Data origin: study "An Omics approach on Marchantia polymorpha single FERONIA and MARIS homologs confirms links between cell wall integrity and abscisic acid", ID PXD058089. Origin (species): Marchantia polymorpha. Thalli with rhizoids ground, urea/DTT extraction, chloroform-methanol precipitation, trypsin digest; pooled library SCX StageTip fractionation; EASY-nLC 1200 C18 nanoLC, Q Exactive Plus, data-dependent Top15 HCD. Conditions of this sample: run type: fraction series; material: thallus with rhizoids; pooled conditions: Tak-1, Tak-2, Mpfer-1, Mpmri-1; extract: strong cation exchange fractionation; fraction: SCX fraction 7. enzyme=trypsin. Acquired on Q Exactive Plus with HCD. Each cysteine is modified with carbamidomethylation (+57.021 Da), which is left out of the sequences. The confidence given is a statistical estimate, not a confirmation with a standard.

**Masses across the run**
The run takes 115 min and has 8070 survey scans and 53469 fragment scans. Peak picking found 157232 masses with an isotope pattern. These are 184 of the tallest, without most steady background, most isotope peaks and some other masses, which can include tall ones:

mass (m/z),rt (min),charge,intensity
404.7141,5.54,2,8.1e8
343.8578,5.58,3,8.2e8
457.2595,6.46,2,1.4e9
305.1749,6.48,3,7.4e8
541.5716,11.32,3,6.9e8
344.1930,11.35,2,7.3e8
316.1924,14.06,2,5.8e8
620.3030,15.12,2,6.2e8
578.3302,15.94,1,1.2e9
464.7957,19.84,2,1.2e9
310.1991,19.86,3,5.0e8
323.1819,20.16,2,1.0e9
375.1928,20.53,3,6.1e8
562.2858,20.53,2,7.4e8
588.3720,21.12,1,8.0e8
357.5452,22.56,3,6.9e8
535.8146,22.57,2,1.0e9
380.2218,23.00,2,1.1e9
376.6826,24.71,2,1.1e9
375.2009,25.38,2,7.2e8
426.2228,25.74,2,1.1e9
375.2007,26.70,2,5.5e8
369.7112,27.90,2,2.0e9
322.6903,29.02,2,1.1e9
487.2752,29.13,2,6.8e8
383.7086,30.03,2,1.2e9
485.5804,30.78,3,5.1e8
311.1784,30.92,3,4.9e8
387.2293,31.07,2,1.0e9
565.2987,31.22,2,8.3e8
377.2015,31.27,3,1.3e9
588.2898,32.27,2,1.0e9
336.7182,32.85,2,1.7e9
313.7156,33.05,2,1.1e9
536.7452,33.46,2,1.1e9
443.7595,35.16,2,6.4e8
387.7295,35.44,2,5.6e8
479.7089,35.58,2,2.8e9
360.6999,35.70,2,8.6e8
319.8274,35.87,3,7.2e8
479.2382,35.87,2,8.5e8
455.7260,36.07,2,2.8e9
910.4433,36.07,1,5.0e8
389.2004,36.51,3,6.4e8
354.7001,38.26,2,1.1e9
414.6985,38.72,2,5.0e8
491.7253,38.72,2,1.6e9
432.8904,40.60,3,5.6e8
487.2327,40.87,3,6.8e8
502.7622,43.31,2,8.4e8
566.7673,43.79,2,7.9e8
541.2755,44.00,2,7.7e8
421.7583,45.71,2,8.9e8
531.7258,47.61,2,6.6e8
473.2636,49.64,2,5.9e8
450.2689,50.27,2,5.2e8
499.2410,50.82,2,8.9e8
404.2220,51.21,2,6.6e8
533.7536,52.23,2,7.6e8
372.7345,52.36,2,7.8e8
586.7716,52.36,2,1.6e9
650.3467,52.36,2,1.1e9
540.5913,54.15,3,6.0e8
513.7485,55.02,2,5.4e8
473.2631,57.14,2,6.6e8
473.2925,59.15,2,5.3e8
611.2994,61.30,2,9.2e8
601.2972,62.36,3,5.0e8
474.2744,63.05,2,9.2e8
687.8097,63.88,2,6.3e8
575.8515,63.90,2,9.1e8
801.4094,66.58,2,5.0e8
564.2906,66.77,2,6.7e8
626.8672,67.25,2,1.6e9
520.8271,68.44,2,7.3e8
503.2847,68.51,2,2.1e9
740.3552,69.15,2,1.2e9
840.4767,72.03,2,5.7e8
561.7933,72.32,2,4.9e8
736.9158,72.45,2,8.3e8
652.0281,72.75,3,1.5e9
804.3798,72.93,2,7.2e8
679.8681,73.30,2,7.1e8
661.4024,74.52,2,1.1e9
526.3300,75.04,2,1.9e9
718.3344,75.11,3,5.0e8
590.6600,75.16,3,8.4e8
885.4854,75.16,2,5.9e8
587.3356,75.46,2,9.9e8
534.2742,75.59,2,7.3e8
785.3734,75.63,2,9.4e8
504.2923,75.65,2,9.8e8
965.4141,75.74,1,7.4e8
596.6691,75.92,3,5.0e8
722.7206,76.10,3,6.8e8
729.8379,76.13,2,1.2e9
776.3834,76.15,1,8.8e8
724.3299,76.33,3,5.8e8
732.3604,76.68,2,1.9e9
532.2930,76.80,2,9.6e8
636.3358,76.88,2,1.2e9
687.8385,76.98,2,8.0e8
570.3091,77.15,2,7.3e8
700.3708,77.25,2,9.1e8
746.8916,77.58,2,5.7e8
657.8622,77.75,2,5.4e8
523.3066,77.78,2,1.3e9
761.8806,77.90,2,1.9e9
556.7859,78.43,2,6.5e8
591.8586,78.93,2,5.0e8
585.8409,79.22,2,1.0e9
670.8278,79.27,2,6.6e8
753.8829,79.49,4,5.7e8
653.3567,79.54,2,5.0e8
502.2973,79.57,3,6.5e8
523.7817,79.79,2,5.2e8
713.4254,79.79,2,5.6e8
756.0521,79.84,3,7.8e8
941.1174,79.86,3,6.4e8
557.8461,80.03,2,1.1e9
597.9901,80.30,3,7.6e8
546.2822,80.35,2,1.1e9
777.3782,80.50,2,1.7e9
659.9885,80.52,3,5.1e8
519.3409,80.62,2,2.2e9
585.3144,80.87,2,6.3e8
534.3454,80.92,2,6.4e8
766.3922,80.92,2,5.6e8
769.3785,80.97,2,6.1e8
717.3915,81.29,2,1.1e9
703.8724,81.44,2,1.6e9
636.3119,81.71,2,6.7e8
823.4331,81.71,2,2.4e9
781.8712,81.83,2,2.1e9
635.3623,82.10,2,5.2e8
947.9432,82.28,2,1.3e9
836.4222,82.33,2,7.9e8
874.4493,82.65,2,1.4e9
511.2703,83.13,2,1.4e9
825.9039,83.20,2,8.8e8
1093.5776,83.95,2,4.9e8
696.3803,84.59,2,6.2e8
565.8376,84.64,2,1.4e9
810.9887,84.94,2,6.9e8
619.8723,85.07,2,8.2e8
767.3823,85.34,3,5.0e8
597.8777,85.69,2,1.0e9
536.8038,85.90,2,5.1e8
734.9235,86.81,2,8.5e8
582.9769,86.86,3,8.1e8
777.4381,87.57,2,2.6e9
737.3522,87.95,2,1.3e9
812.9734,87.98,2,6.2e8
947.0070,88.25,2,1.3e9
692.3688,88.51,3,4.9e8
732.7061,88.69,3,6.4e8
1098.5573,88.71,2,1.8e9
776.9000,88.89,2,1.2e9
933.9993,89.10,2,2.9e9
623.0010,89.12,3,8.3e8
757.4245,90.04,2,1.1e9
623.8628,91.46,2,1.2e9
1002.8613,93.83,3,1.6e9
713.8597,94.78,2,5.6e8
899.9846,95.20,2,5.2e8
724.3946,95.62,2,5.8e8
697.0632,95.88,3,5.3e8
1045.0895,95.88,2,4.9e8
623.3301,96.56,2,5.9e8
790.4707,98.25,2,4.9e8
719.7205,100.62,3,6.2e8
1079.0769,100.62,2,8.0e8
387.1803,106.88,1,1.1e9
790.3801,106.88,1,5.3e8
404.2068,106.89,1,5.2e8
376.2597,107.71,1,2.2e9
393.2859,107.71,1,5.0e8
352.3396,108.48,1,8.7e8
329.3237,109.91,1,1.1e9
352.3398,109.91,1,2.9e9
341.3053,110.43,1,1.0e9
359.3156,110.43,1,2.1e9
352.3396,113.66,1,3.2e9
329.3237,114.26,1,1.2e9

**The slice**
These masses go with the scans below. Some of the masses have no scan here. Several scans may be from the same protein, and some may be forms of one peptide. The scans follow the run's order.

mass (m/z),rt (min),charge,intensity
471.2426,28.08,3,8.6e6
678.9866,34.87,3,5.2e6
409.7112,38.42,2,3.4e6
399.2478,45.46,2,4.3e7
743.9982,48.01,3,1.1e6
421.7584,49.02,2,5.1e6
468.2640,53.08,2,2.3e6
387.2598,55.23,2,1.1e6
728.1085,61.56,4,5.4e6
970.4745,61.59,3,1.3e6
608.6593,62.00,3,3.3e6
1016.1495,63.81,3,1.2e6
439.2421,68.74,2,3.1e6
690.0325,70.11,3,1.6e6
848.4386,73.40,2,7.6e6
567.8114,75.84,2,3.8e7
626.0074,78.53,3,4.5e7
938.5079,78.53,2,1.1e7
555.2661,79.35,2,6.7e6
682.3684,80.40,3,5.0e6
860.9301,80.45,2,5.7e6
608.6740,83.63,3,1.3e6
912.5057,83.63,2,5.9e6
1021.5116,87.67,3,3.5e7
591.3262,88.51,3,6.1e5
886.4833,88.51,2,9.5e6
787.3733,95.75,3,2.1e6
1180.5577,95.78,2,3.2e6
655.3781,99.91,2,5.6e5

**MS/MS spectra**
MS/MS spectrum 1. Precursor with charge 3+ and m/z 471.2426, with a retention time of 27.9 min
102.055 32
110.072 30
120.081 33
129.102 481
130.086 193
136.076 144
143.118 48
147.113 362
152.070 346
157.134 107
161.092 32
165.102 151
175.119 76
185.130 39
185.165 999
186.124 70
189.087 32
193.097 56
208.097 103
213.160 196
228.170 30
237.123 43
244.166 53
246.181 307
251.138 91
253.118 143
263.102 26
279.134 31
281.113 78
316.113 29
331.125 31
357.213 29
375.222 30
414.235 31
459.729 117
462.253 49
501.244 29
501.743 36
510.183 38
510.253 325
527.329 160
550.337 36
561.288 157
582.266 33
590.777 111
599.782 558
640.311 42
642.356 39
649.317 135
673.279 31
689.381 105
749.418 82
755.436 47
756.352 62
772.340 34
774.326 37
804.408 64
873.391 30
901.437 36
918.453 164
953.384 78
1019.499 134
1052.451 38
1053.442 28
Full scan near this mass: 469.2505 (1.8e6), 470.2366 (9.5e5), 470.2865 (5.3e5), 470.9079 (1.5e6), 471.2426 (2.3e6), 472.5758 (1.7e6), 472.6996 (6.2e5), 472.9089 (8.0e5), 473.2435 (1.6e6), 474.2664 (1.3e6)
Explained peaks:
y1 +R: 175.12
y6: 804.41
y7 +N: 918.45
y7(2+): 459.73
b2 +VK: 228.17
b3 +E: 357.21
y7-17: 901.44
imm(E): 102.06
imm(H): 110.07
Best candidate: VKEHNEMQQIR
Estimated confidence: 0.45
Not ruled out: none of these - 0.55

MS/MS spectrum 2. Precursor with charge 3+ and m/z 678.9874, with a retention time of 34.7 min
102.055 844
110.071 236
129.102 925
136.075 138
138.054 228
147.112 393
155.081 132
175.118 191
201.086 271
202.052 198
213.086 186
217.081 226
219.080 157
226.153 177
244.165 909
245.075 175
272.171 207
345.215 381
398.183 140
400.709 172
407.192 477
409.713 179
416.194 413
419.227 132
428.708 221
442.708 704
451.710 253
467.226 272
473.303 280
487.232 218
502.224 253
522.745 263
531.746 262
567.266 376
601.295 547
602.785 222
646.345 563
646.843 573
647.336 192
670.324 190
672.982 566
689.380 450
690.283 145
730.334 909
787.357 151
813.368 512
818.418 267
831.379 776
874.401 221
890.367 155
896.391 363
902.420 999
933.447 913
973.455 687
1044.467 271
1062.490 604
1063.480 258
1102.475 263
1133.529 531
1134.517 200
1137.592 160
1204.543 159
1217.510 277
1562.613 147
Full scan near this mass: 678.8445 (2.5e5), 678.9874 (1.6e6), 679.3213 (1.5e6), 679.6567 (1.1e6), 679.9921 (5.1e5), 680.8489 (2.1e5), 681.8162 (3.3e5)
Explained peaks:
y1 +K: 147.11
y2 +P: 244.17
y3 +T: 345.22
y4 +K: 473.30
y6 +SE: 689.38
y7 +E: 818.42
y7(2+): 409.71
y8 +D: 933.45
y8(2+): 467.23
y9 +E: 1062.49
y9(2+): 531.75
y10 +A: 1133.53
y10(2+): 567.27
y11(2+) +A: 602.79
b4: 502.22
b5 +V: 601.30
b6 +E: 730.33
b7 +T: 831.38
b7(2+): 416.19
b8 +A: 902.42
b8(2+): 451.71
b9 +A: 973.46
b9(2+): 487.23
b11 +ED: 1217.51
b16(2+): 896.39
y1-18: 129.10
y2-18: 226.15
y7-18(2+): 400.71
y9-18: 1044.47
y9-18(2+): 522.75
b7-18: 813.37
b7-18(2+): 407.19
b8-18(2+): 442.71
p-18(3+): 672.98
int. AE: 201.09
int. ES: 217.08
int. ED: 245.08
imm(E): 102.06
Best candidate: SREEVETAAEDESEKTPK
Estimated confidence: 0.98
Not ruled out: none

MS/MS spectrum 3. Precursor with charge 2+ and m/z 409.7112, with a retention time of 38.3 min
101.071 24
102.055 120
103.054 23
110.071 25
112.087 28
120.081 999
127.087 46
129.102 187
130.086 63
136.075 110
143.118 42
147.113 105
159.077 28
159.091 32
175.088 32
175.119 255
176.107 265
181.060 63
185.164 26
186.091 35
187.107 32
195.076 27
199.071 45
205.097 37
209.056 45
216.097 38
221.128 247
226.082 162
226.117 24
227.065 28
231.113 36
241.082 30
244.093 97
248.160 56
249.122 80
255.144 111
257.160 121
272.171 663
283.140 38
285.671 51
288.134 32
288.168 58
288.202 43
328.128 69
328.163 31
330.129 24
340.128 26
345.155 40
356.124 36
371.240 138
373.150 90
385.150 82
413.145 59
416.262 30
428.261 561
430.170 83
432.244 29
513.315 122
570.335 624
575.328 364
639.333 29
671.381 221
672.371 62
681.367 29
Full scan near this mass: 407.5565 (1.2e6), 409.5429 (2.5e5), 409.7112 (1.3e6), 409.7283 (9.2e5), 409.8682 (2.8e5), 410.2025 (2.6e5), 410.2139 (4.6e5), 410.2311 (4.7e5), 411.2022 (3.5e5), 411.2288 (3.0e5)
Explained peaks:
y1 +R: 175.12
y2 +P: 272.17
y3 +V: 371.24
y4 +G: 428.26
y5 +F: 575.33
y5(2+): 288.17
b2 +EN: 244.09
y2-17: 255.14
b2-18: 226.08
b2-17: 227.07
b3-18: 373.15
b4-18: 430.17
a1: 102.06
a2: 216.10
int. FG: 205.10
imm(R-17): 112.09
imm(F): 120.08
Best candidate: ENFGVPR
Estimated confidence: 0.99
Not ruled out: none
Apparently also in the isolation window: FTGPQIR (2+, m/z 409.73): b2 249.12, y2 288.20, y3 416.26, y4 513.32, y5 570.34, y6 671.38

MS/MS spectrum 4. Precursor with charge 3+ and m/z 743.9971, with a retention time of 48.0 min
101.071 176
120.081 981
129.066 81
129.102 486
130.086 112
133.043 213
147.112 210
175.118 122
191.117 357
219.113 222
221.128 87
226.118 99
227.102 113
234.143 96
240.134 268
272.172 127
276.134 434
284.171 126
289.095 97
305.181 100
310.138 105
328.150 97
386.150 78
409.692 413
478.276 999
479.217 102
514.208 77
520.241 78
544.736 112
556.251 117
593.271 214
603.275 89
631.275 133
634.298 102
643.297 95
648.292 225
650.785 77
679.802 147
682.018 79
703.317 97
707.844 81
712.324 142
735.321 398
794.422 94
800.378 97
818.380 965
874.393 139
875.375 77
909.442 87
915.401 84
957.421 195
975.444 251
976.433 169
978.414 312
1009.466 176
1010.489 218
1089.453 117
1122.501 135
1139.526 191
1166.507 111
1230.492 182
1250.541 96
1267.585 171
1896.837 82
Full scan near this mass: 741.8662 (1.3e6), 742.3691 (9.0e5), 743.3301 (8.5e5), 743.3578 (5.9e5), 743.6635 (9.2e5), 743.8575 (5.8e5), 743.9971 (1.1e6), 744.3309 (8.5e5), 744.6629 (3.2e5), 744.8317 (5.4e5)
Explained peaks:
y1 +K: 147.11
y2 +S: 234.14
y3 +A: 305.18
y5 +CQ: 593.27
y7 +PQ: 818.38
y7(2+): 409.69
y8 +C: 978.41
b4: 520.24
b5 +Q: 648.29
b7 +PE: 874.39
b8 +T: 975.44
b9 +F: 1122.50
y1-18: 129.10
y1-17: 130.09
y6-18: 703.32
y7-18: 800.38
y9-17: 1089.45
y9-18(2+): 544.74
b5-17: 631.28
b8-18: 957.42
b8-18(2+): 479.22
int. QP: 226.12
int. PE: 227.10
int. FQ: 276.13
int. QC: 289.10
int. PET-18: 310.14
int. PET: 328.15
int. QCP: 386.15
int. QCPQ: 514.21
int. PETFQ: 603.28
imm(Q): 101.07
imm(F): 120.08
imm(C(cam)): 133.04
Best candidate: KFEDQPETFQCPQCQASK at M+2
Estimated confidence: 0.98
Not ruled out: none

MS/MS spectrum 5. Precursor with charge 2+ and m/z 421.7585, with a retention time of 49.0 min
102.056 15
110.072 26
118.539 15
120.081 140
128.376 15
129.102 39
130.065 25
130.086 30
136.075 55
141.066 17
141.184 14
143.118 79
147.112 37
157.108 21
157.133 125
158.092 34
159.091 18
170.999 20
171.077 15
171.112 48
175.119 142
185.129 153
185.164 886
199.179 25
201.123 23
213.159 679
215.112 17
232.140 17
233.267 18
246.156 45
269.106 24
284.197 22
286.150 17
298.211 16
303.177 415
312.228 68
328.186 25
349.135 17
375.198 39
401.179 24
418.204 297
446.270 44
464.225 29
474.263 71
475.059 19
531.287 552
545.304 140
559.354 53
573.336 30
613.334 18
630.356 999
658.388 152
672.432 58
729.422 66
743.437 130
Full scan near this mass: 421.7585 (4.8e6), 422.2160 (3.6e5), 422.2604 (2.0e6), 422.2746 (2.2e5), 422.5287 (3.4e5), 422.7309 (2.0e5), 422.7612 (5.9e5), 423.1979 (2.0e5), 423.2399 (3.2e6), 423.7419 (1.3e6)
Explained peaks:
y1 +R: 175.12
y2 +G: 232.14
y3 +A: 303.18
y4 +D: 418.20
y5 +L: 531.29
y6 +V: 630.36
y7 +L: 743.44
b2 +VL: 213.16
b3 +V: 312.23
y1-18: 157.11
y1-17: 158.09
y2-17: 215.11
y3-17: 286.15
y4-17: 401.18
y6-17: 613.33
a2: 185.16
int. VLD: 328.19
Best candidate: VLVLDAGR
Estimated confidence: 0.99
Not ruled out: none

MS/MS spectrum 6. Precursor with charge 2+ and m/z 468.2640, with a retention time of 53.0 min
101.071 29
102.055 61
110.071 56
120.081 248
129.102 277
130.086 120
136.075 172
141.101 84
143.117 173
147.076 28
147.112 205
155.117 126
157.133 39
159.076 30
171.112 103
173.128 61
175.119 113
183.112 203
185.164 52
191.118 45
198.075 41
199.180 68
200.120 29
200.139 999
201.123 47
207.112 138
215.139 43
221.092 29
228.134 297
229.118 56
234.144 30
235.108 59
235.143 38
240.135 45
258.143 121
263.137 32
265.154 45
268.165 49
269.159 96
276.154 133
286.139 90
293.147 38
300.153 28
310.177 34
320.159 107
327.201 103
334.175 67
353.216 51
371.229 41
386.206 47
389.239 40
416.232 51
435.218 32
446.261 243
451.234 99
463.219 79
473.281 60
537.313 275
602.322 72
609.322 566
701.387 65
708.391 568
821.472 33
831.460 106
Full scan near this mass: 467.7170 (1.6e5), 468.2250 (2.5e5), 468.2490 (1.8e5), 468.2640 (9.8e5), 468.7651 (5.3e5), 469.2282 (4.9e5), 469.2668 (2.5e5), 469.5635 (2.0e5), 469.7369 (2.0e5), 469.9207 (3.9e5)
Explained peaks:
y1 +K: 147.11
y2 +E: 276.15
y3 +L: 389.24
y4 +G: 446.26
y5 +Y: 609.32
y6 +V: 708.39
y7 +L: 821.47
b2 +NL: 228.13
b3 +V: 327.20
y1-18: 129.10
y1-17: 130.09
y2-18: 258.14
y3-18: 371.23
b3-17: 310.18
a2: 200.14
int. GL-28: 143.12
int. GL: 171.11
int. YG: 221.09
int. VY-28: 235.14
int. VY: 263.14
int. GLE: 300.15
int. VYG: 320.16
int. YGL: 334.18
int. YGLE: 463.22
imm(E): 102.06
imm(Y): 136.08
Best candidate: NLVYGLEK
Estimated confidence: 0.99
Not ruled out: none

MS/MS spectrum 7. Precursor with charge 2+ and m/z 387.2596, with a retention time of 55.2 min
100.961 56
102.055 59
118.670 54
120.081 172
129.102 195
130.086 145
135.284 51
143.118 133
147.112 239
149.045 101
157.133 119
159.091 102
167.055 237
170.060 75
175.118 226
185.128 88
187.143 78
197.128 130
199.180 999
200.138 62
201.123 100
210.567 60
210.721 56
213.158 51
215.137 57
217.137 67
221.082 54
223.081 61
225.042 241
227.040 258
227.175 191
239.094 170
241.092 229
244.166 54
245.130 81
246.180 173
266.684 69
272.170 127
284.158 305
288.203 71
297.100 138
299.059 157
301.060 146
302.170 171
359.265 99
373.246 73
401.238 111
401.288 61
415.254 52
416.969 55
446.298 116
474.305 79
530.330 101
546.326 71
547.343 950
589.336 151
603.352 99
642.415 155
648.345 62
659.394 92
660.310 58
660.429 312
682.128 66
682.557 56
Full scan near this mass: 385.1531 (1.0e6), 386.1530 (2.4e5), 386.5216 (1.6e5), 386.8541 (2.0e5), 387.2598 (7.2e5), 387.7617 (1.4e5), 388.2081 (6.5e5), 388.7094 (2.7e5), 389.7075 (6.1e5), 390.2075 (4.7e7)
Explained peaks:
y1 +K: 147.11
y2 +V: 246.18
y3 +L: 359.27
y4 +S: 446.30
y5 +T: 547.34
y6 +L: 660.43
b2 +LL: 227.18
b4 +TS: 415.25
y1-18: 129.10
y1-17: 130.09
y4-17(2+): 215.14
y6-18: 642.42
a2: 199.18
int. LTS-18: 284.16
int. LTS: 302.17
int. TSLV: 401.24
Best candidate: LLTSLVK
Estimated confidence: 0.98
Not ruled out: none

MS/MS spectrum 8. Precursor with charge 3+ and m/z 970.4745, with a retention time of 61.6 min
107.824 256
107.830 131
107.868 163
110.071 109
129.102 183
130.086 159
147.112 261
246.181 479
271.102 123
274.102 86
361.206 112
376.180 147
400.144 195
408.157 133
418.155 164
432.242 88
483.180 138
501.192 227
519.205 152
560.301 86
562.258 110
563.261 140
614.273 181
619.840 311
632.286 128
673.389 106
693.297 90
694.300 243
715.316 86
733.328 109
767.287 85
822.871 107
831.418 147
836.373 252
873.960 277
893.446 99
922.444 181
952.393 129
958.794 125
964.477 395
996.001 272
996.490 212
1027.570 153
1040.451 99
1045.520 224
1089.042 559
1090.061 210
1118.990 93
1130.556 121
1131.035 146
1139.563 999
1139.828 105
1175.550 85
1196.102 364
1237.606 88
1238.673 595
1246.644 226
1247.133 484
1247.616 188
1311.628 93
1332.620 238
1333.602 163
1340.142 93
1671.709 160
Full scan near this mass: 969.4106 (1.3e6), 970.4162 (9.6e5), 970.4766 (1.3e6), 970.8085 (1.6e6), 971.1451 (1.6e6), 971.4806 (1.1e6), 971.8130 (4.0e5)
Explained peaks:
y1 +K: 147.11
y2 +V: 246.18
y3 +D: 361.21
y4 +A: 432.24
y5 +Q: 560.30
y6 +L: 673.39
y10: 1027.57
y12 +PN: 1238.67
y12(2+): 619.84
y16(2+): 873.96
y18(2+) +ED: 996.00
y19(2+) +V: 1045.52
y20(2+) +S: 1089.04
y21(2+) +T: 1139.56
y22(2+) +L: 1196.10
y23(2+) +T: 1246.64
y25(3+) +GE: 893.45
b5: 418.16
b6 +T: 519.21
b7 +L: 632.29
b8 +T: 733.33
b16(2+): 836.37
b23(2+): 1175.55
b26(2+) +QAD: 1332.62
y1-18: 129.10
y1-17: 130.09
y21-18(2+): 1130.56
y21-17(2+): 1131.04
y23-18(2+): 1237.61
b4-18: 271.10
b5-18: 400.14
b6-18: 501.19
b7-18: 614.27
b8-18: 715.32
p-18(3+): 964.48
int. SGE: 274.10
imm(H): 110.07
Best candidate: SGSGETLTSVEDKNEHPNGPTVLQADVK
Estimated confidence: 0.99
Not ruled out: none

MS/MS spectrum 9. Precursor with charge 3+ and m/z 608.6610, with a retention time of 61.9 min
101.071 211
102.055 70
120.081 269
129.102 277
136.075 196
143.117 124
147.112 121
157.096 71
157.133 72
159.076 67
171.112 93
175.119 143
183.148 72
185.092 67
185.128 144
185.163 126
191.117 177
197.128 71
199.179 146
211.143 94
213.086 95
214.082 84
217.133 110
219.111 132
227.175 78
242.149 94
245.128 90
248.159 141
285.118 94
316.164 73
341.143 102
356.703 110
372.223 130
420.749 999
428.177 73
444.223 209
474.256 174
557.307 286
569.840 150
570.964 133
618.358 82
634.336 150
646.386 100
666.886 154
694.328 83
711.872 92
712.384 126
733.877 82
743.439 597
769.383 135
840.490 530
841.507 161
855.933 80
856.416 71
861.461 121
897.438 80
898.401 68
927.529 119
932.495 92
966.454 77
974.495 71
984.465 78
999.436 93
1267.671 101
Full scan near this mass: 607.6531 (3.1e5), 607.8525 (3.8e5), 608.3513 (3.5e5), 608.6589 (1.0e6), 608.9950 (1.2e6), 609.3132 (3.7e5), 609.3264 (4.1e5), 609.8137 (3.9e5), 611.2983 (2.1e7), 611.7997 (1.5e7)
Explained peaks:
y1 +K: 147.11
y5: 646.39
y6 +P: 743.44
y6(2+): 372.22
y7 +P: 840.49
y7(2+): 420.75
y8 +S: 927.53
y11 +PDQ: 1267.67
y11(2+): 634.34
y13(2+) +AQ: 733.88
y15(2+) +PF: 855.93
y15(3+): 570.96
b2 +IP: 211.14
b5 +FAQ: 557.31
b7 +PD: 769.38
b8 +Q: 897.44
b9 +S: 984.47
y1-18: 129.10
b9-18: 966.45
a2: 183.15
int. SP-28: 157.10
int. SP: 185.09
int. FA-28: 191.12
int. PD: 213.09
int. PF-28: 217.13
int. FA: 219.11
int. PF: 245.13
int. PFA: 316.16
int. QPD: 341.14
int. PDQS: 428.18
int. PFAQ: 444.22
imm(Q): 101.07
imm(E): 102.06
imm(F): 120.08
Best candidate: IPFAQPDQSPPTELRK
Estimated confidence: 0.99
Not ruled out: none

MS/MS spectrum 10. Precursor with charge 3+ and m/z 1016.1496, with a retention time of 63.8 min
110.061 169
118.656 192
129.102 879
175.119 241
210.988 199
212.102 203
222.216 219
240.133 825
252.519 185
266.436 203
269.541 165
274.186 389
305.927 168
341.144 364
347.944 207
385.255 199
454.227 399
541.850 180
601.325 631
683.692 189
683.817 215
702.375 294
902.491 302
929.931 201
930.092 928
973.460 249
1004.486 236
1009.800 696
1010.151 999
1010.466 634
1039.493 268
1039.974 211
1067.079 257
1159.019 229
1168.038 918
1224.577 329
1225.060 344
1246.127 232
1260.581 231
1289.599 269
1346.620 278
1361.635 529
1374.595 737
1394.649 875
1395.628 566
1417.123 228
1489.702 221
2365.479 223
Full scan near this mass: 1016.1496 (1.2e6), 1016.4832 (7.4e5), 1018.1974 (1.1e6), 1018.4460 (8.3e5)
Explained peaks:
y1 +R: 175.12
y2 +V: 274.19
y5 +PTE: 601.33
y6 +T: 702.38
y8 +TV: 902.49
y13: 1361.64
y20(2+): 1039.49
y23(2+) +GAE: 1168.04
y24(2+) +I: 1224.58
y27(2+) +PNE: 1394.65
y23-18(2+): 1159.02
b2-18: 240.13
p-18(3+): 1009.80
p-17(3+): 1010.15
int. PN: 212.10
int. PNE: 341.14
int. PNEI: 454.23
Best candidate: EKPNEIGAEGAMEEAKTDGGETVTPTEVR at M+1
Estimated confidence: 0.90
Not ruled out: none

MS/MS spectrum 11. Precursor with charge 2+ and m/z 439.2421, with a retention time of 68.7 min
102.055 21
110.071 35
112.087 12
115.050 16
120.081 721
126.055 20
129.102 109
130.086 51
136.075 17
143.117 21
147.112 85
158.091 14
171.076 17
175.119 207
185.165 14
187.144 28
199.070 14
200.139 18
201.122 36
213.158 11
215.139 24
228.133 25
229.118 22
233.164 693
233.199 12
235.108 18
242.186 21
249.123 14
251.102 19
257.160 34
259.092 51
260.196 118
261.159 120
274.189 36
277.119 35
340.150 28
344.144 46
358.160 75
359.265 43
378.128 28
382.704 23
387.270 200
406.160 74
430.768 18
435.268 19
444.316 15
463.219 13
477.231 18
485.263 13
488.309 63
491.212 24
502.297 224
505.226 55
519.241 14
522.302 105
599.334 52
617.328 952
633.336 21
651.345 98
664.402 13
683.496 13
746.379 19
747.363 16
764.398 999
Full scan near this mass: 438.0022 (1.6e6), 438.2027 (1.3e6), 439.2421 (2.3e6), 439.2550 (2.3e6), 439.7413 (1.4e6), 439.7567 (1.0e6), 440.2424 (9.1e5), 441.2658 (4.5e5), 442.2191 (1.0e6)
Explained peaks:
y1 +R: 175.12
y2 +V: 274.19
y3 +L: 387.27
y4 +D: 502.30
y5 +D: 617.33
y6 +F: 764.40
y6(2+): 382.70
b2 +IF: 261.16
b4 +DD: 491.21
y1-17: 158.09
y2-17: 257.16
y4-17: 485.26
y6-18: 746.38
y6-17: 747.36
a2: 233.16
a4: 463.22
int. LV-28: 185.17
int. DL-28: 201.12
int. LV: 213.16
int. DL: 229.12
int. DDL: 344.14
int. FDD: 378.13
imm(R-17): 112.09
imm(F): 120.08
Best candidate: IFDDLVR
Estimated confidence: 0.98
Not ruled out: none

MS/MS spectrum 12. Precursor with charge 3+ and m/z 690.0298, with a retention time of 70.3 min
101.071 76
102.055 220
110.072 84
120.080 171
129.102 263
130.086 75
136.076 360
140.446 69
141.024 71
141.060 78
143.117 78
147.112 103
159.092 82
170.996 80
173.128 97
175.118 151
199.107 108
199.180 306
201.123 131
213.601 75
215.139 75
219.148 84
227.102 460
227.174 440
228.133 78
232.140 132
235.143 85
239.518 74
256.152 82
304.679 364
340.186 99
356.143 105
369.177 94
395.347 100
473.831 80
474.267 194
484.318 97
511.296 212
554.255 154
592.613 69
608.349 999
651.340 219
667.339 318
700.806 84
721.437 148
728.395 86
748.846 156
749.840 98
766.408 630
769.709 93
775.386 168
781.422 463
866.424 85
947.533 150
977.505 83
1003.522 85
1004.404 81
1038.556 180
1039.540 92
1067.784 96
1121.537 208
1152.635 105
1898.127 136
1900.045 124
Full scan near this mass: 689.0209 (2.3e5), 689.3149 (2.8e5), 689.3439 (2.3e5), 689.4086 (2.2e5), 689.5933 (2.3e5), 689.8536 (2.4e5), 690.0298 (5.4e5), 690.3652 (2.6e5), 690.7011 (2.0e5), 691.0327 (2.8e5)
Explained peaks:
y1 +R: 175.12
y5: 511.30
y5(2+): 256.15
y6 +P: 608.35
y6(2+): 304.68
y7 +L: 721.44
y9 +PE: 947.53
y9(2+): 474.27
b2 +VT: 201.12
b5 +SHE: 554.26
b6 +I: 667.34
b7 +V: 766.41
b10 +PEE: 1121.54
a2: 173.13
int. PEL: 340.19
int. PEE: 356.14
imm(E): 102.06
imm(H): 110.07
Best candidate: VTSHEIVPEEPELPPAPAR
Estimated confidence: 0.99
Not ruled out: none

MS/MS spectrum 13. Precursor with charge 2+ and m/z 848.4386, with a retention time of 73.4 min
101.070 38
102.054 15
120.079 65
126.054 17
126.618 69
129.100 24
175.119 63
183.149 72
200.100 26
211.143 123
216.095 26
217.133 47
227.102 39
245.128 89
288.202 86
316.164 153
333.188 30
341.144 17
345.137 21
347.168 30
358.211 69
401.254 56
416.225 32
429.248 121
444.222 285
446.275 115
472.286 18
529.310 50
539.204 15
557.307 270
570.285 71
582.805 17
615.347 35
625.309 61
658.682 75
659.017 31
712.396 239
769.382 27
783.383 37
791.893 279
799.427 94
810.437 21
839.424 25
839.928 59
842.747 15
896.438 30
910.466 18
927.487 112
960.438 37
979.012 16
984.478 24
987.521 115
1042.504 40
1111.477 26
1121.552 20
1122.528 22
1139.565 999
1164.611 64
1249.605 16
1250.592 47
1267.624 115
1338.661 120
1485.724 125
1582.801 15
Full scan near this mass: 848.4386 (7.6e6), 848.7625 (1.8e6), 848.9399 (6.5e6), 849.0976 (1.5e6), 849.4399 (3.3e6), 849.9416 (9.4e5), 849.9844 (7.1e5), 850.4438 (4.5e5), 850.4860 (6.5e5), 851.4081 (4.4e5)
Against scan 9, this peptide measures about 128.10 Da lighter. Recurring here: that scan's b2, b5, b7 and b9. Moved by the same mass, divided by the ion's charge: that scan's y6 to 615.35 (y5 here), y7 to 712.40 (y6 here), y8 to 799.43 (y7 here), y11 to 1139.57 (y10 here), y11(2+) to 570.29 (y10(2+) here).
Explained peaks:
y1 +R: 175.12
y2 +L: 288.20
y5 +PTE: 615.35
y6 +P: 712.40
y7 +S: 799.43
y8 +Q: 927.49
y9 +D: 1042.50
y10 +P: 1139.57
y10(2+): 570.29
y11 +Q: 1267.62
y12 +A: 1338.66
y13 +F: 1485.72
y14(2+) +P: 791.89
b2 +IP: 211.14
b3 +F: 358.21
b4 +A: 429.25
b5 +Q: 557.31
b7 +PD: 769.38
b9 +QS: 984.48
y8-17: 910.47
y10-18: 1121.55
y11-18: 1249.61
y11-17: 1250.59
y11-18(2+): 625.31
y14-17(2+): 783.38
a2: 183.15
a4: 401.25
a5: 529.31
p-18(2+): 839.42
p-17(2+): 839.93
int. QS: 216.10
int. PF-28: 217.13
int. PF: 245.13
int. PFA: 316.16
int. QPD: 341.14
int. FAQ: 347.17
int. PFAQ: 444.22
imm(Q): 101.07
imm(E): 102.05
imm(F): 120.08
Best candidate: IPFAQPDQSPPTELR
Estimated confidence: 0.99
Not ruled out: none

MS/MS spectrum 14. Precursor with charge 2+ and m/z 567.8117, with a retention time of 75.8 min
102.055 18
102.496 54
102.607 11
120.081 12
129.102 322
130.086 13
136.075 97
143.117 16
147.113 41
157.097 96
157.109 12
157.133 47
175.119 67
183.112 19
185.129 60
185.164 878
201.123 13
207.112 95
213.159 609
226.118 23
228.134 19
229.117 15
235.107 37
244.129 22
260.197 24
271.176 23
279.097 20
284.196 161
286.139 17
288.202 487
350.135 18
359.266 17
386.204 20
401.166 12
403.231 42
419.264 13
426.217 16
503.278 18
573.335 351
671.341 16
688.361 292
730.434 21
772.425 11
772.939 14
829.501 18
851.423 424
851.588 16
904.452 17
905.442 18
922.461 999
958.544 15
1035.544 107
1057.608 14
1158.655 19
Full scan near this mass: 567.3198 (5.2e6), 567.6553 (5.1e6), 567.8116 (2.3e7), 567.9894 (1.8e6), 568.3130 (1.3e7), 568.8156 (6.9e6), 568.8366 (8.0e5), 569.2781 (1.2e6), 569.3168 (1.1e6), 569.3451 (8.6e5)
Explained peaks:
y1 +R: 175.12
y2 +L: 288.20
y3 +D: 403.23
y5 +GL: 573.34
y6 +D: 688.36
y7 +Y: 851.42
y7(2+): 426.22
y8 +A: 922.46
y9 +L: 1035.54
b2 +VL: 213.16
b3 +A: 284.20
y1-18: 157.11
y2-17: 271.18
y3-17: 386.20
y6-17: 671.34
y8-18: 904.45
y8-17: 905.44
a2: 185.16
int. LA-28: 157.13
int. LA: 185.13
int. LD-28: 201.12
int. AY-28: 207.11
int. LD: 229.12
int. AY: 235.11
int. YD: 279.10
int. DGL: 286.14
int. AYD: 350.14
int. DGLD: 401.17
imm(Y): 136.08
Best candidate: VLAYDGLDLR
Estimated confidence: 0.99
Not ruled out: none
Apparently also in the isolation window: GVAADKTVEVEELVIK (3+, m/z 567.32): y1 147.11, b2 157.10, b3 228.13, y2 260.20, y3 359.27, y6 730.43, y7 829.50, y8 958.54, y9 1057.61, y10 1158.66

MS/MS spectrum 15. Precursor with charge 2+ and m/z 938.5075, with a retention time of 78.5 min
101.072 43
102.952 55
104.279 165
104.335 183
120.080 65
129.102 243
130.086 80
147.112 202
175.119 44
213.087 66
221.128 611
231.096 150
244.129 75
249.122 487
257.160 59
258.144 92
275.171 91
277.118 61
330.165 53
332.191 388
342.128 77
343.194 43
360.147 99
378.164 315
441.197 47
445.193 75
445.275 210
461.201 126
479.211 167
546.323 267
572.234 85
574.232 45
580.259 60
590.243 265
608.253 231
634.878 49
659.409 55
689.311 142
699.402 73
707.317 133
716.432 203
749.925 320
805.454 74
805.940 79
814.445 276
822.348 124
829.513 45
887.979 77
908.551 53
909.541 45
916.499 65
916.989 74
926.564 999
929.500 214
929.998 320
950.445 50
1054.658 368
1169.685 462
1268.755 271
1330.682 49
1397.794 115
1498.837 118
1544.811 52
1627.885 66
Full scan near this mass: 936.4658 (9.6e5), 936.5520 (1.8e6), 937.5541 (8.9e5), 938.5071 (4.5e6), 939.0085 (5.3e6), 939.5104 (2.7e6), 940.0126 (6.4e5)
Explained peaks:
y1 +K: 147.11
y2 +Q: 275.17
y3 +G: 332.19
y4 +L: 445.28
y5 +T: 546.32
y6 +L: 659.41
y7 +G: 716.43
y8 +L: 829.51
y9 +P: 926.56
y10 +K: 1054.66
y11 +D: 1169.69
y12 +V: 1268.76
y12(2+): 634.88
y13 +E: 1397.79
y13(2+): 699.40
y14 +T: 1498.84
y14(2+): 749.93
y15 +E: 1627.89
y15(2+): 814.45
y16(2+) +F: 887.98
b2 +TF: 249.12
b3 +E: 378.16
b4 +T: 479.21
b5 +E: 608.25
b6 +V: 707.32
b7 +D: 822.35
b8 +K: 950.45
b12: 1330.68
b14 +TL: 1544.81
y1-18: 129.10
y1-17: 130.09
y2-18: 257.16
y2-17: 258.14
y9-18: 908.55
y9-17: 909.54
y15-17(2+): 805.94
b4-18: 461.20
b5-18: 590.24
b6-18: 689.31
a2: 221.13
a5: 580.26
p-18(2+): 929.50
p-17(2+): 930.00
int. ET-18: 213.09
int. ET: 231.10
int. DK: 244.13
int. FE: 277.12
int. TEV: 330.17
int. VDK: 343.19
int. TEVD: 445.19
imm(Q): 101.07
imm(F): 120.08
Best candidate: TFETEVDKPLGLTLGQK
Estimated confidence: 0.99
Not ruled out: none

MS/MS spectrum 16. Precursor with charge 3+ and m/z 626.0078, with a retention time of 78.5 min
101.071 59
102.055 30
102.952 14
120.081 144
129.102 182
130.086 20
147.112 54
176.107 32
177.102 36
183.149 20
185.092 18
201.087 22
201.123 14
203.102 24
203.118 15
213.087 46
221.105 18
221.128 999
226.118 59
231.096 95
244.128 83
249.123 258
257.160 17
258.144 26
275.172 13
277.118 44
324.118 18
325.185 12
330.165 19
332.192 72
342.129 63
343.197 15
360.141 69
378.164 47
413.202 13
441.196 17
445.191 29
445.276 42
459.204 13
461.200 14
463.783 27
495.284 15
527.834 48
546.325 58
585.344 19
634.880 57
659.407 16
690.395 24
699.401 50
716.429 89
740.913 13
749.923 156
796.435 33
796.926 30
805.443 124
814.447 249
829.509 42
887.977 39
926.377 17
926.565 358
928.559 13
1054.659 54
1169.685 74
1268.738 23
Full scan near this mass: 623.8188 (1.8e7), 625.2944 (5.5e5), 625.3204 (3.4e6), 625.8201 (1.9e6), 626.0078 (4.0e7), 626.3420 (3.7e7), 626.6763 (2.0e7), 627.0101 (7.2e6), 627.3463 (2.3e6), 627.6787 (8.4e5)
The same neutral mass as scan 15, at another charge and at about the same time. Recurring here: scan 15's y9, y10, y11, y12(2+), y13(2+), y14(2+), y15(2+) and y16(2+).
Explained peaks:
y1 +K: 147.11
y2 +Q: 275.17
y3 +G: 332.19
y4 +L: 445.28
y5 +T: 546.33
y6 +L: 659.41
y7 +G: 716.43
y8 +L: 829.51
y9 +P: 926.57
y9(2+): 463.78
y10 +K: 1054.66
y10(2+): 527.83
y11 +D: 1169.69
y11(2+): 585.34
y12(2+) +V: 634.88
y13(2+) +E: 699.40
y14(2+) +T: 749.92
y15(2+) +E: 814.45
y16(2+) +F: 887.98
b2 +TF: 249.12
b3 +E: 378.16
y1-18: 129.10
y1-17: 130.09
y2-18: 257.16
y2-17: 258.14
y13-18(2+): 690.40
y14-18(2+): 740.91
y15-18(2+): 805.44
b4-18: 461.20
a2: 221.13
int. ET-28: 203.10
int. ET-18: 213.09
int. ET: 231.10
int. DK: 244.13
int. FE: 277.12
int. TEV: 330.17
int. ETE-18: 342.13
int. VDK: 343.20
int. ETE: 360.14
int. TEVD: 445.19
int. ETEV: 459.20
imm(Q): 101.07
imm(E): 102.06
imm(F): 120.08
Best candidate: TFETEVDKPLGLTLGQK
Estimated confidence: 0.99
Not ruled out: none

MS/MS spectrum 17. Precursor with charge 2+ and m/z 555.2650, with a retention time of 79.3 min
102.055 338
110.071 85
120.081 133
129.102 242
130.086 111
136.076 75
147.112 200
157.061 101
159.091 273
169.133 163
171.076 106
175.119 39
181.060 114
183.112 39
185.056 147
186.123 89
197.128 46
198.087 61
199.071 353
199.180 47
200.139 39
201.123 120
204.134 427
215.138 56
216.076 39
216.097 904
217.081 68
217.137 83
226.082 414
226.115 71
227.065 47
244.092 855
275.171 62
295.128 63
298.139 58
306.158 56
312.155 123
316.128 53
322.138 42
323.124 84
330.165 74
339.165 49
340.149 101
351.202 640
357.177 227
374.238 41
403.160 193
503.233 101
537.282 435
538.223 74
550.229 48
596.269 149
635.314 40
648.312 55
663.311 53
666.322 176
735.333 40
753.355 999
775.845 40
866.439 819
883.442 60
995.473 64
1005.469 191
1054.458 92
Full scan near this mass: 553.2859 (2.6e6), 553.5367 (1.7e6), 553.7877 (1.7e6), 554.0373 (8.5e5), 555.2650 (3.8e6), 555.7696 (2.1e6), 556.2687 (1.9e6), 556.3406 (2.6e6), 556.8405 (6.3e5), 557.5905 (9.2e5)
Explained peaks:
y1 +K: 147.11
y2 +G: 204.13
y3 +F: 351.20
y4 +W: 537.28
y5 +E: 666.32
y6 +S: 753.36
y7 +L: 866.44
y8 +E: 995.47
b2 +NE: 244.09
b3 +L: 357.18
y1-18: 129.10
y1-17: 130.09
y2-18: 186.12
y5-18: 648.31
b2-18: 226.08
b2-17: 227.07
b3-18: 339.17
b3-17: 340.15
a2: 216.10
int. LS-18: 183.11
int. SE-18: 199.07
int. LS: 201.12
int. SE: 217.08
int. ELS-18: 312.16
int. EW: 316.13
int. ELS: 330.17
int. SEW: 403.16
int. SEWF: 550.23
imm(E): 102.06
imm(F): 120.08
imm(W): 159.09
Best candidate: NELSEWFGK
Estimated confidence: 0.99
Not ruled out: none

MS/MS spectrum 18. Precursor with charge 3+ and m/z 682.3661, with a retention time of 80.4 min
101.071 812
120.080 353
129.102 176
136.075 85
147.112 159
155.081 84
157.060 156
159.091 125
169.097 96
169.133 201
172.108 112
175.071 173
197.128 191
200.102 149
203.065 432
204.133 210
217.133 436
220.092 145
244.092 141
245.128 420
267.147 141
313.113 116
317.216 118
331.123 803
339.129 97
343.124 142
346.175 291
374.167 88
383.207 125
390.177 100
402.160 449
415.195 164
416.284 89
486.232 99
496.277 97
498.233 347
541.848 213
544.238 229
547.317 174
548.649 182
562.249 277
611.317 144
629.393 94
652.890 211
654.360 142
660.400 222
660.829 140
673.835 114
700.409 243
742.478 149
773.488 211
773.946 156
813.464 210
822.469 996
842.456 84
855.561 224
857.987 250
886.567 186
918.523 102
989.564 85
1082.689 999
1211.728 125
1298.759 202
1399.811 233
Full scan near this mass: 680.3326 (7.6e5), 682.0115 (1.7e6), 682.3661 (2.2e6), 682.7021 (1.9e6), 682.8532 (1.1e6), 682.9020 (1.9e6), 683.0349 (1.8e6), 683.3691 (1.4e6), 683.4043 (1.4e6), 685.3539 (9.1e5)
Explained peaks:
y1 +K: 147.11
y5: 547.32
y6 +L: 660.40
y7 +L: 773.49
y8 +L: 886.57
y10 +PV: 1082.69
y10(2+): 541.85
y11 +E: 1211.73
y12 +S: 1298.76
y13 +T: 1399.81
y13(2+): 700.41
y14(2+) +F: 773.95
y15(2+) +P: 822.47
y16(2+) +A: 857.99
b2 +SD: 203.07
b3 +Q: 331.12
b4 +A: 402.16
y1-18: 129.10
y15-18(2+): 813.46
b3-18: 313.11
a2: 175.07
a4: 374.17
int. AP: 169.10
int. PV-28: 169.13
int. QA-28: 172.11
int. PV: 197.13
int. QA: 200.10
int. PF-28: 217.13
int. DQ: 244.09
int. PF: 245.13
int. PFT: 346.18
int. PFTSE: 562.25
imm(Q): 101.07
imm(F): 120.08
Best candidate: SDQAPFTSEPVLLLNGTKK
Estimated confidence: 0.99
Not ruled out: none

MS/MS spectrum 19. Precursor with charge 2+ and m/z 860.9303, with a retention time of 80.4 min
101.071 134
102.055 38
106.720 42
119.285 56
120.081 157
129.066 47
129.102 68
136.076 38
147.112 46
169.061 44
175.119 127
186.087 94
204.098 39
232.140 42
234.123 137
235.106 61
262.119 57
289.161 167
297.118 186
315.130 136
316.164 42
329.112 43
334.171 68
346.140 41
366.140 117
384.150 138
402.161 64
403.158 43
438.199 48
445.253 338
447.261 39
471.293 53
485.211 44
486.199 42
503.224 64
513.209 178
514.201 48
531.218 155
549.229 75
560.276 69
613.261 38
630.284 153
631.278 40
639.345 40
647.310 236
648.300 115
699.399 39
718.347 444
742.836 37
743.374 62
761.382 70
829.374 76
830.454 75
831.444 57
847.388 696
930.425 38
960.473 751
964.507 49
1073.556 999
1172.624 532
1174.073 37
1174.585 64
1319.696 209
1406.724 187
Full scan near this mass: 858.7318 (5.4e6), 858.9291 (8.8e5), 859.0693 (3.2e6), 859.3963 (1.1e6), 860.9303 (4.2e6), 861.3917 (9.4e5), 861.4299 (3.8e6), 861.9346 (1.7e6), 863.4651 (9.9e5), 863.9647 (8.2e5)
Explained peaks:
y1 +R: 175.12
y2 +G: 232.14
y3 +G: 289.16
y5 +GV: 445.25
y6 +D: 560.28
y7 +S: 647.31
y8 +A: 718.35
y9 +E: 847.39
y10 +L: 960.47
y11 +L: 1073.56
y12 +V: 1172.62
y13 +F: 1319.70
y14 +S: 1406.72
b3 +EGQ: 315.13
b4 +S: 402.16
b5 +F: 549.23
b6 +V: 648.30
b7 +L: 761.38
y9-18: 829.37
b2-18: 169.06
b3-18: 297.12
b4-18: 384.15
b5-18: 531.22
b6-18: 630.28
b7-18: 743.37
a1: 102.06
int. GQ: 186.09
int. SF: 235.11
int. SFVL: 447.26
imm(Q): 101.07
imm(F): 120.08
Best candidate: EGQSFVLLEASDGVGGR
Estimated confidence: 0.99
Not ruled out: none

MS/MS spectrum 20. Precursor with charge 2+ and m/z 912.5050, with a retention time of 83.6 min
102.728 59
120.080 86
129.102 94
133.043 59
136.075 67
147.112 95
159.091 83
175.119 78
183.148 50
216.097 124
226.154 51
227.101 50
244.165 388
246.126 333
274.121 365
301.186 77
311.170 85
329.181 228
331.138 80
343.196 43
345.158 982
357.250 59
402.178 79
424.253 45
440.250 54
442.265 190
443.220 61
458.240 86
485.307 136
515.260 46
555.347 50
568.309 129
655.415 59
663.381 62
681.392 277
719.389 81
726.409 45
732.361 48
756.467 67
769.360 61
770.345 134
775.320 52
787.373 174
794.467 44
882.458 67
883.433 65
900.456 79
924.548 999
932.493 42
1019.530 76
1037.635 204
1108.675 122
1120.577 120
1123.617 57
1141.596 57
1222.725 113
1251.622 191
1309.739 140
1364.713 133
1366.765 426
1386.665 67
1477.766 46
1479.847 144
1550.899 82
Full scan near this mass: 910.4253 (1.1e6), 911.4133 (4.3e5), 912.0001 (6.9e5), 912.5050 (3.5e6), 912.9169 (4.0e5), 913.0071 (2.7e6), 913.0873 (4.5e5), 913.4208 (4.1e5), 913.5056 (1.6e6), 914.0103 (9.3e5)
Explained peaks:
y1 +K: 147.11
y2 +P: 244.17
y3 +I: 357.25
y5 +GA: 485.31
y7 +GI: 655.42
y8 +T: 756.47
y10 +PA: 924.55
y11 +L: 1037.64
y12 +A: 1108.68
y13 +N: 1222.73
y14 +S: 1309.74
y15 +G: 1366.77
y16 +L: 1479.85
y17 +A: 1550.90
b2 +CL: 274.12
b3 +A: 345.16
b4 +L: 458.24
b5 +G: 515.26
b8 +SNA: 787.37
b9 +L: 900.46
y1-18: 129.10
y2-18: 226.15
b8-18: 769.36
b8-17: 770.35
b9-18: 882.46
b9-17: 883.43
a1: 133.04
a2: 246.13
int. ALGS: 329.18
int. ATGI: 343.20
int. PATGI: 440.25
Best candidate: CLALGSNALPATGIGAIPK
Estimated confidence: 0.99
Not ruled out: none

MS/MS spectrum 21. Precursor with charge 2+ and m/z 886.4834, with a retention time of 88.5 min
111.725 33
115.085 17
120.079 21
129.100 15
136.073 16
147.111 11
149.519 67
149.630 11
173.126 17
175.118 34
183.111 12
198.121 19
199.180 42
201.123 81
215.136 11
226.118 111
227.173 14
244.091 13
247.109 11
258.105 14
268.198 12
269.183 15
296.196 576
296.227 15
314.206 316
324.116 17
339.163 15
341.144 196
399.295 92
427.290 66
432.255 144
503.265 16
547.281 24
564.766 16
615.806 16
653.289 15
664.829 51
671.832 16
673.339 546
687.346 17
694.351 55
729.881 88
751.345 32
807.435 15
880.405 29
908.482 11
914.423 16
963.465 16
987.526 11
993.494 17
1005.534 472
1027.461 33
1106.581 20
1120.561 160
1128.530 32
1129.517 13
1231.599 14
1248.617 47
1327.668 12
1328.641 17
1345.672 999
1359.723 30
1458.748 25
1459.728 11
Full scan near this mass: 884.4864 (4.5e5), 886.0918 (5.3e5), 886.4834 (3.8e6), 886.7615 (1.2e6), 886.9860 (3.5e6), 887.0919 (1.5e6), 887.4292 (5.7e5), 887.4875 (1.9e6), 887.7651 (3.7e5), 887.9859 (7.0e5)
Explained peaks:
y1 +R: 175.12
y4 +GTV: 432.26
y5 +D: 547.28
y6 +F: 694.35
y7 +L: 807.44
y8 +T: 908.48
y9 +P: 1005.53
y9(2+): 503.27
y10 +D: 1120.56
y11 +Q: 1248.62
y12 +P: 1345.67
y12(2+): 673.34
y13 +I: 1458.75
y13(2+): 729.88
b2 +LS: 201.12
b3 +I: 314.21
b4 +I: 427.29
y9-18: 987.53
y11-17: 1231.60
y11-18(2+): 615.81
y12-18: 1327.67
y12-17: 1328.64
y12-17(2+): 664.83
b2-18: 183.11
b3-18: 296.20
a2: 173.13
a4: 399.30
int. II-28: 199.18
int. TL: 215.14
int. PQ: 226.12
int. II: 227.17
int. QD: 244.09
int. PQD: 341.14
imm(F): 120.08
Best candidate: LSIIPQDPTLFDGTVR
Estimated confidence: 0.99
Not ruled out: none
Apparently also in the isolation window: EQVFSTYSDNQPGVLIQVYEGER (3+, m/z 886.76): y5 653.29, y8 993.49, y9 1106.58, y12 1359.72

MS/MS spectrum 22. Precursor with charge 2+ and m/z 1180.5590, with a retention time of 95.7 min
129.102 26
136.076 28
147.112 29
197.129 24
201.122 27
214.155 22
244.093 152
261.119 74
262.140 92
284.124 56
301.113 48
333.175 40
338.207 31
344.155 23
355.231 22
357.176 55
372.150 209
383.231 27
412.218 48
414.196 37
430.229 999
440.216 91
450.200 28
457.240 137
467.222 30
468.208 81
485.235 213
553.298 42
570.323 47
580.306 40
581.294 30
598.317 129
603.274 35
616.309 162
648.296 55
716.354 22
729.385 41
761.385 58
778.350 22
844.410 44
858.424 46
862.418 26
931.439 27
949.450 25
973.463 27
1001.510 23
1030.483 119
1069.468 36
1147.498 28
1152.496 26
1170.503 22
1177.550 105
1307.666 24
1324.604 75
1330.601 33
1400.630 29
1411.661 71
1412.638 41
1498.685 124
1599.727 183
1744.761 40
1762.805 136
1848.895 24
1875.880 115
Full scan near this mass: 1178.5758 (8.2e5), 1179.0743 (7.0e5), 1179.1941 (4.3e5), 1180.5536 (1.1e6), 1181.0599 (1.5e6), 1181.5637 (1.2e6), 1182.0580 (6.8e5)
Explained peaks:
y1 +K: 147.11
y2 +D: 262.14
y3 +A: 333.18
y4 +P: 430.23
y5 +W: 616.31
y6 +L: 729.39
y7 +E: 858.42
y8 +D: 973.46
y9 +G: 1030.48
y10 +F: 1177.55
y11 +F: 1324.60
y12 +S: 1411.66
y13 +S: 1498.69
y14 +T: 1599.73
y15 +Y: 1762.81
y16 +L: 1875.88
b3 +AGD: 244.09
b4 +Q: 372.15
b5 +I: 485.24
b6 +L: 598.32
b7 +Y: 761.39
b8 +T: 862.42
b9 +S: 949.45
y1-18: 129.10
y4-18: 412.22
y15-18: 1744.76
b5-18: 467.22
b5-17: 468.21
b6-18: 580.31
b6-17: 581.29
b8-18: 844.41
b9-18: 931.44
a4: 344.16
a5: 457.24
a6: 570.32
int. PAD: 284.12
int. GDQ: 301.11
int. QIL: 355.23
int. DQI: 357.18
int. GDQI: 414.20
imm(Y): 136.08
Best candidate: AGDQILYTSSFFGDELWPADK
Estimated confidence: 0.99
Not ruled out: none

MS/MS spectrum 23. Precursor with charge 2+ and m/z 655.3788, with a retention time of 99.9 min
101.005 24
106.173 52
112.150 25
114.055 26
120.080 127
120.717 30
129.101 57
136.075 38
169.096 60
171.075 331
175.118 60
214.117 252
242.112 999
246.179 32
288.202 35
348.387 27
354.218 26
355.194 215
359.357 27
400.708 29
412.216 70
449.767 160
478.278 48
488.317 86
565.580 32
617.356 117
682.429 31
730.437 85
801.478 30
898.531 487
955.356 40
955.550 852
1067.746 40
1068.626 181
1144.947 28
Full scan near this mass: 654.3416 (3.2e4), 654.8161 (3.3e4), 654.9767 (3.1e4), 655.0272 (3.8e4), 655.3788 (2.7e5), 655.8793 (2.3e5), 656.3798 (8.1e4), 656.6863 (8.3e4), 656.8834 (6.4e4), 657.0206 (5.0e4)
Explained peaks:
y1 +R: 175.12
y2 +L: 288.20
y4 +SL: 488.32
y5 +E: 617.36
y6 +L: 730.44
y7 +A: 801.48
y8 +P: 898.53
y8(2+): 449.77
y9 +G: 955.55
y9(2+): 478.28
y10 +L: 1068.63
b1 +(+42.01)-A: 114.06
b2 +G: 171.08
b3 +A: 242.11
b4 +L: 355.19
b5 +G: 412.22
a3: 214.12
int. PA: 169.10
Best candidate: (+42.01)-AGALGPALESLLR
Estimated confidence: 0.99
Not ruled out: none

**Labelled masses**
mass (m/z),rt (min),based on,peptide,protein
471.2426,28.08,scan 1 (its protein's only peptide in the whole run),VKEHNEMQQIR (only a guess),"Dynein axonemal assembly factor 11-like CS domain-containing protein (A0AAF6BSI5), if the peptide is right (rests on one peptide)"
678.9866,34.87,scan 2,SREEVETAAEDESEKTPK,Pseudouridine synthase I TruA alpha/beta domain-containing protein (A0A176VP40)
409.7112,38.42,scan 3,ENFGVPR,Pseudouridine synthase I TruA alpha/beta domain-containing protein (A0A176VP40)
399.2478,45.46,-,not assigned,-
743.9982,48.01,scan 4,KFEDQPETFQCPQCQASK at M+2,Rubredoxin-like domain-containing protein (A0A176WIP9)
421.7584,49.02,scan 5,VLVLDAGR,Uncharacterized protein (A0A176W0E4)
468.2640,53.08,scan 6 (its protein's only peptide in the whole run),NLVYGLEK,Dihydrodipicolinate reductase C-terminal domain-containing protein (A0AAF6ARW4) (rests on one peptide)
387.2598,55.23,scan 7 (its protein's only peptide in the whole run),LLTSLVK,1-acylglycerol-3-phosphate O-acyltransferase (A0AAF6AZV0) (rests on one peptide)
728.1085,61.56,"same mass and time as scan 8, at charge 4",SGSGETLTSVEDKNEHPNGPTVLQADVK,Pseudouridine synthase I TruA alpha/beta domain-containing protein (A0A176VP40)
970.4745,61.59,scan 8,SGSGETLTSVEDKNEHPNGPTVLQADVK,Pseudouridine synthase I TruA alpha/beta domain-containing protein (A0A176VP40)
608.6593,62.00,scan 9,IPFAQPDQSPPTELRK,TLDc domain-containing protein (A0A176WER2)
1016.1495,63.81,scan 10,EKPNEIGAEGAMEEAKTDGGETVTPTEVR at M+1,Pseudouridine synthase I TruA alpha/beta domain-containing protein (A0A176VP40)
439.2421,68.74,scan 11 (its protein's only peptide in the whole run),IFDDLVR,Protein KTI12 homolog (A0A2R6XMD6) (rests on one peptide)
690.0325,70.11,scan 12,VTSHEIVPEEPELPPAPAR,Uncharacterized protein (A0A176W0E4)
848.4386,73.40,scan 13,IPFAQPDQSPPTELR,TLDc domain-containing protein (A0A176WER2)
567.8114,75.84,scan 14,VLAYDGLDLR,TLDc domain-containing protein (A0A176WER2)
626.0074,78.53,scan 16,TFETEVDKPLGLTLGQK,Rubredoxin-like domain-containing protein (A0A176WIP9)
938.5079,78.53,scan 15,TFETEVDKPLGLTLGQK,Rubredoxin-like domain-containing protein (A0A176WIP9)
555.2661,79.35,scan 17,NELSEWFGK,TLDc domain-containing protein (A0A176WER2)
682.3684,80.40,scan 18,SDQAPFTSEPVLLLNGTKK,TLDc domain-containing protein (A0A176WER2)
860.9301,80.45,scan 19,EGQSFVLLEASDGVGGR,TLDc domain-containing protein (A0A176WER2)
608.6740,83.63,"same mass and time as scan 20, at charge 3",CLALGSNALPATGIGAIPK,TLDc domain-containing protein (A0A176WER2)
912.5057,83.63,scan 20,CLALGSNALPATGIGAIPK,TLDc domain-containing protein (A0A176WER2)
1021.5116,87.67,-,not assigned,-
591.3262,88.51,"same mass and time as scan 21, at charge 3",LSIIPQDPTLFDGTVR,Uncharacterized protein (A0A176W0E4)
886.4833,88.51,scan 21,LSIIPQDPTLFDGTVR,Uncharacterized protein (A0A176W0E4)
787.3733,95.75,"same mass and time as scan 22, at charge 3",AGDQILYTSSFFGDELWPADK,Rubredoxin-like domain-containing protein (A0A176WIP9)
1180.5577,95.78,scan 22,AGDQILYTSSFFGDELWPADK,Rubredoxin-like domain-containing protein (A0A176WIP9)
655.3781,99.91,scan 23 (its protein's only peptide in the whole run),(+42.01)-AGALGPALESLLR,NADP-dependent oxidoreductase domain-containing protein (A0A2R6X9C5) (rests on one peptide)

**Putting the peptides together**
- Scans 2, 3, 8 and 10: 4 peptides of Pseudouridine synthase I TruA alpha/beta domain-containing protein (AXG93_221s1040, A0A176VP40). These scans cover residues 54-71, 165-171, 267-295 and 315-342 of its 574 residues.
- Scans 4, 15, 16 and 22: 3 peptides of Rubredoxin-like domain-containing protein (AXG93_1793s1390, A0A176WIP9). These scans cover residues 76-92, 115-135 and 202-219 of its 262 residues.
- Scans 5, 12 and 21: 3 peptides of Uncharacterized protein (AXG93_1406s1290, A0A176W0E4). These scans cover residues 678-696, 1248-1263 and 1375-1382 of its 1425 residues.
- Scans 9, 13, 14, 17, 18, 19 and 20: 7 peptides of TLDc domain-containing protein (AXG93_3016s1080, A0A176WER2). These scans cover residues 383-399, 427-436, 547-565, 646-664, 710-718 and 732-747 of its 791 residues.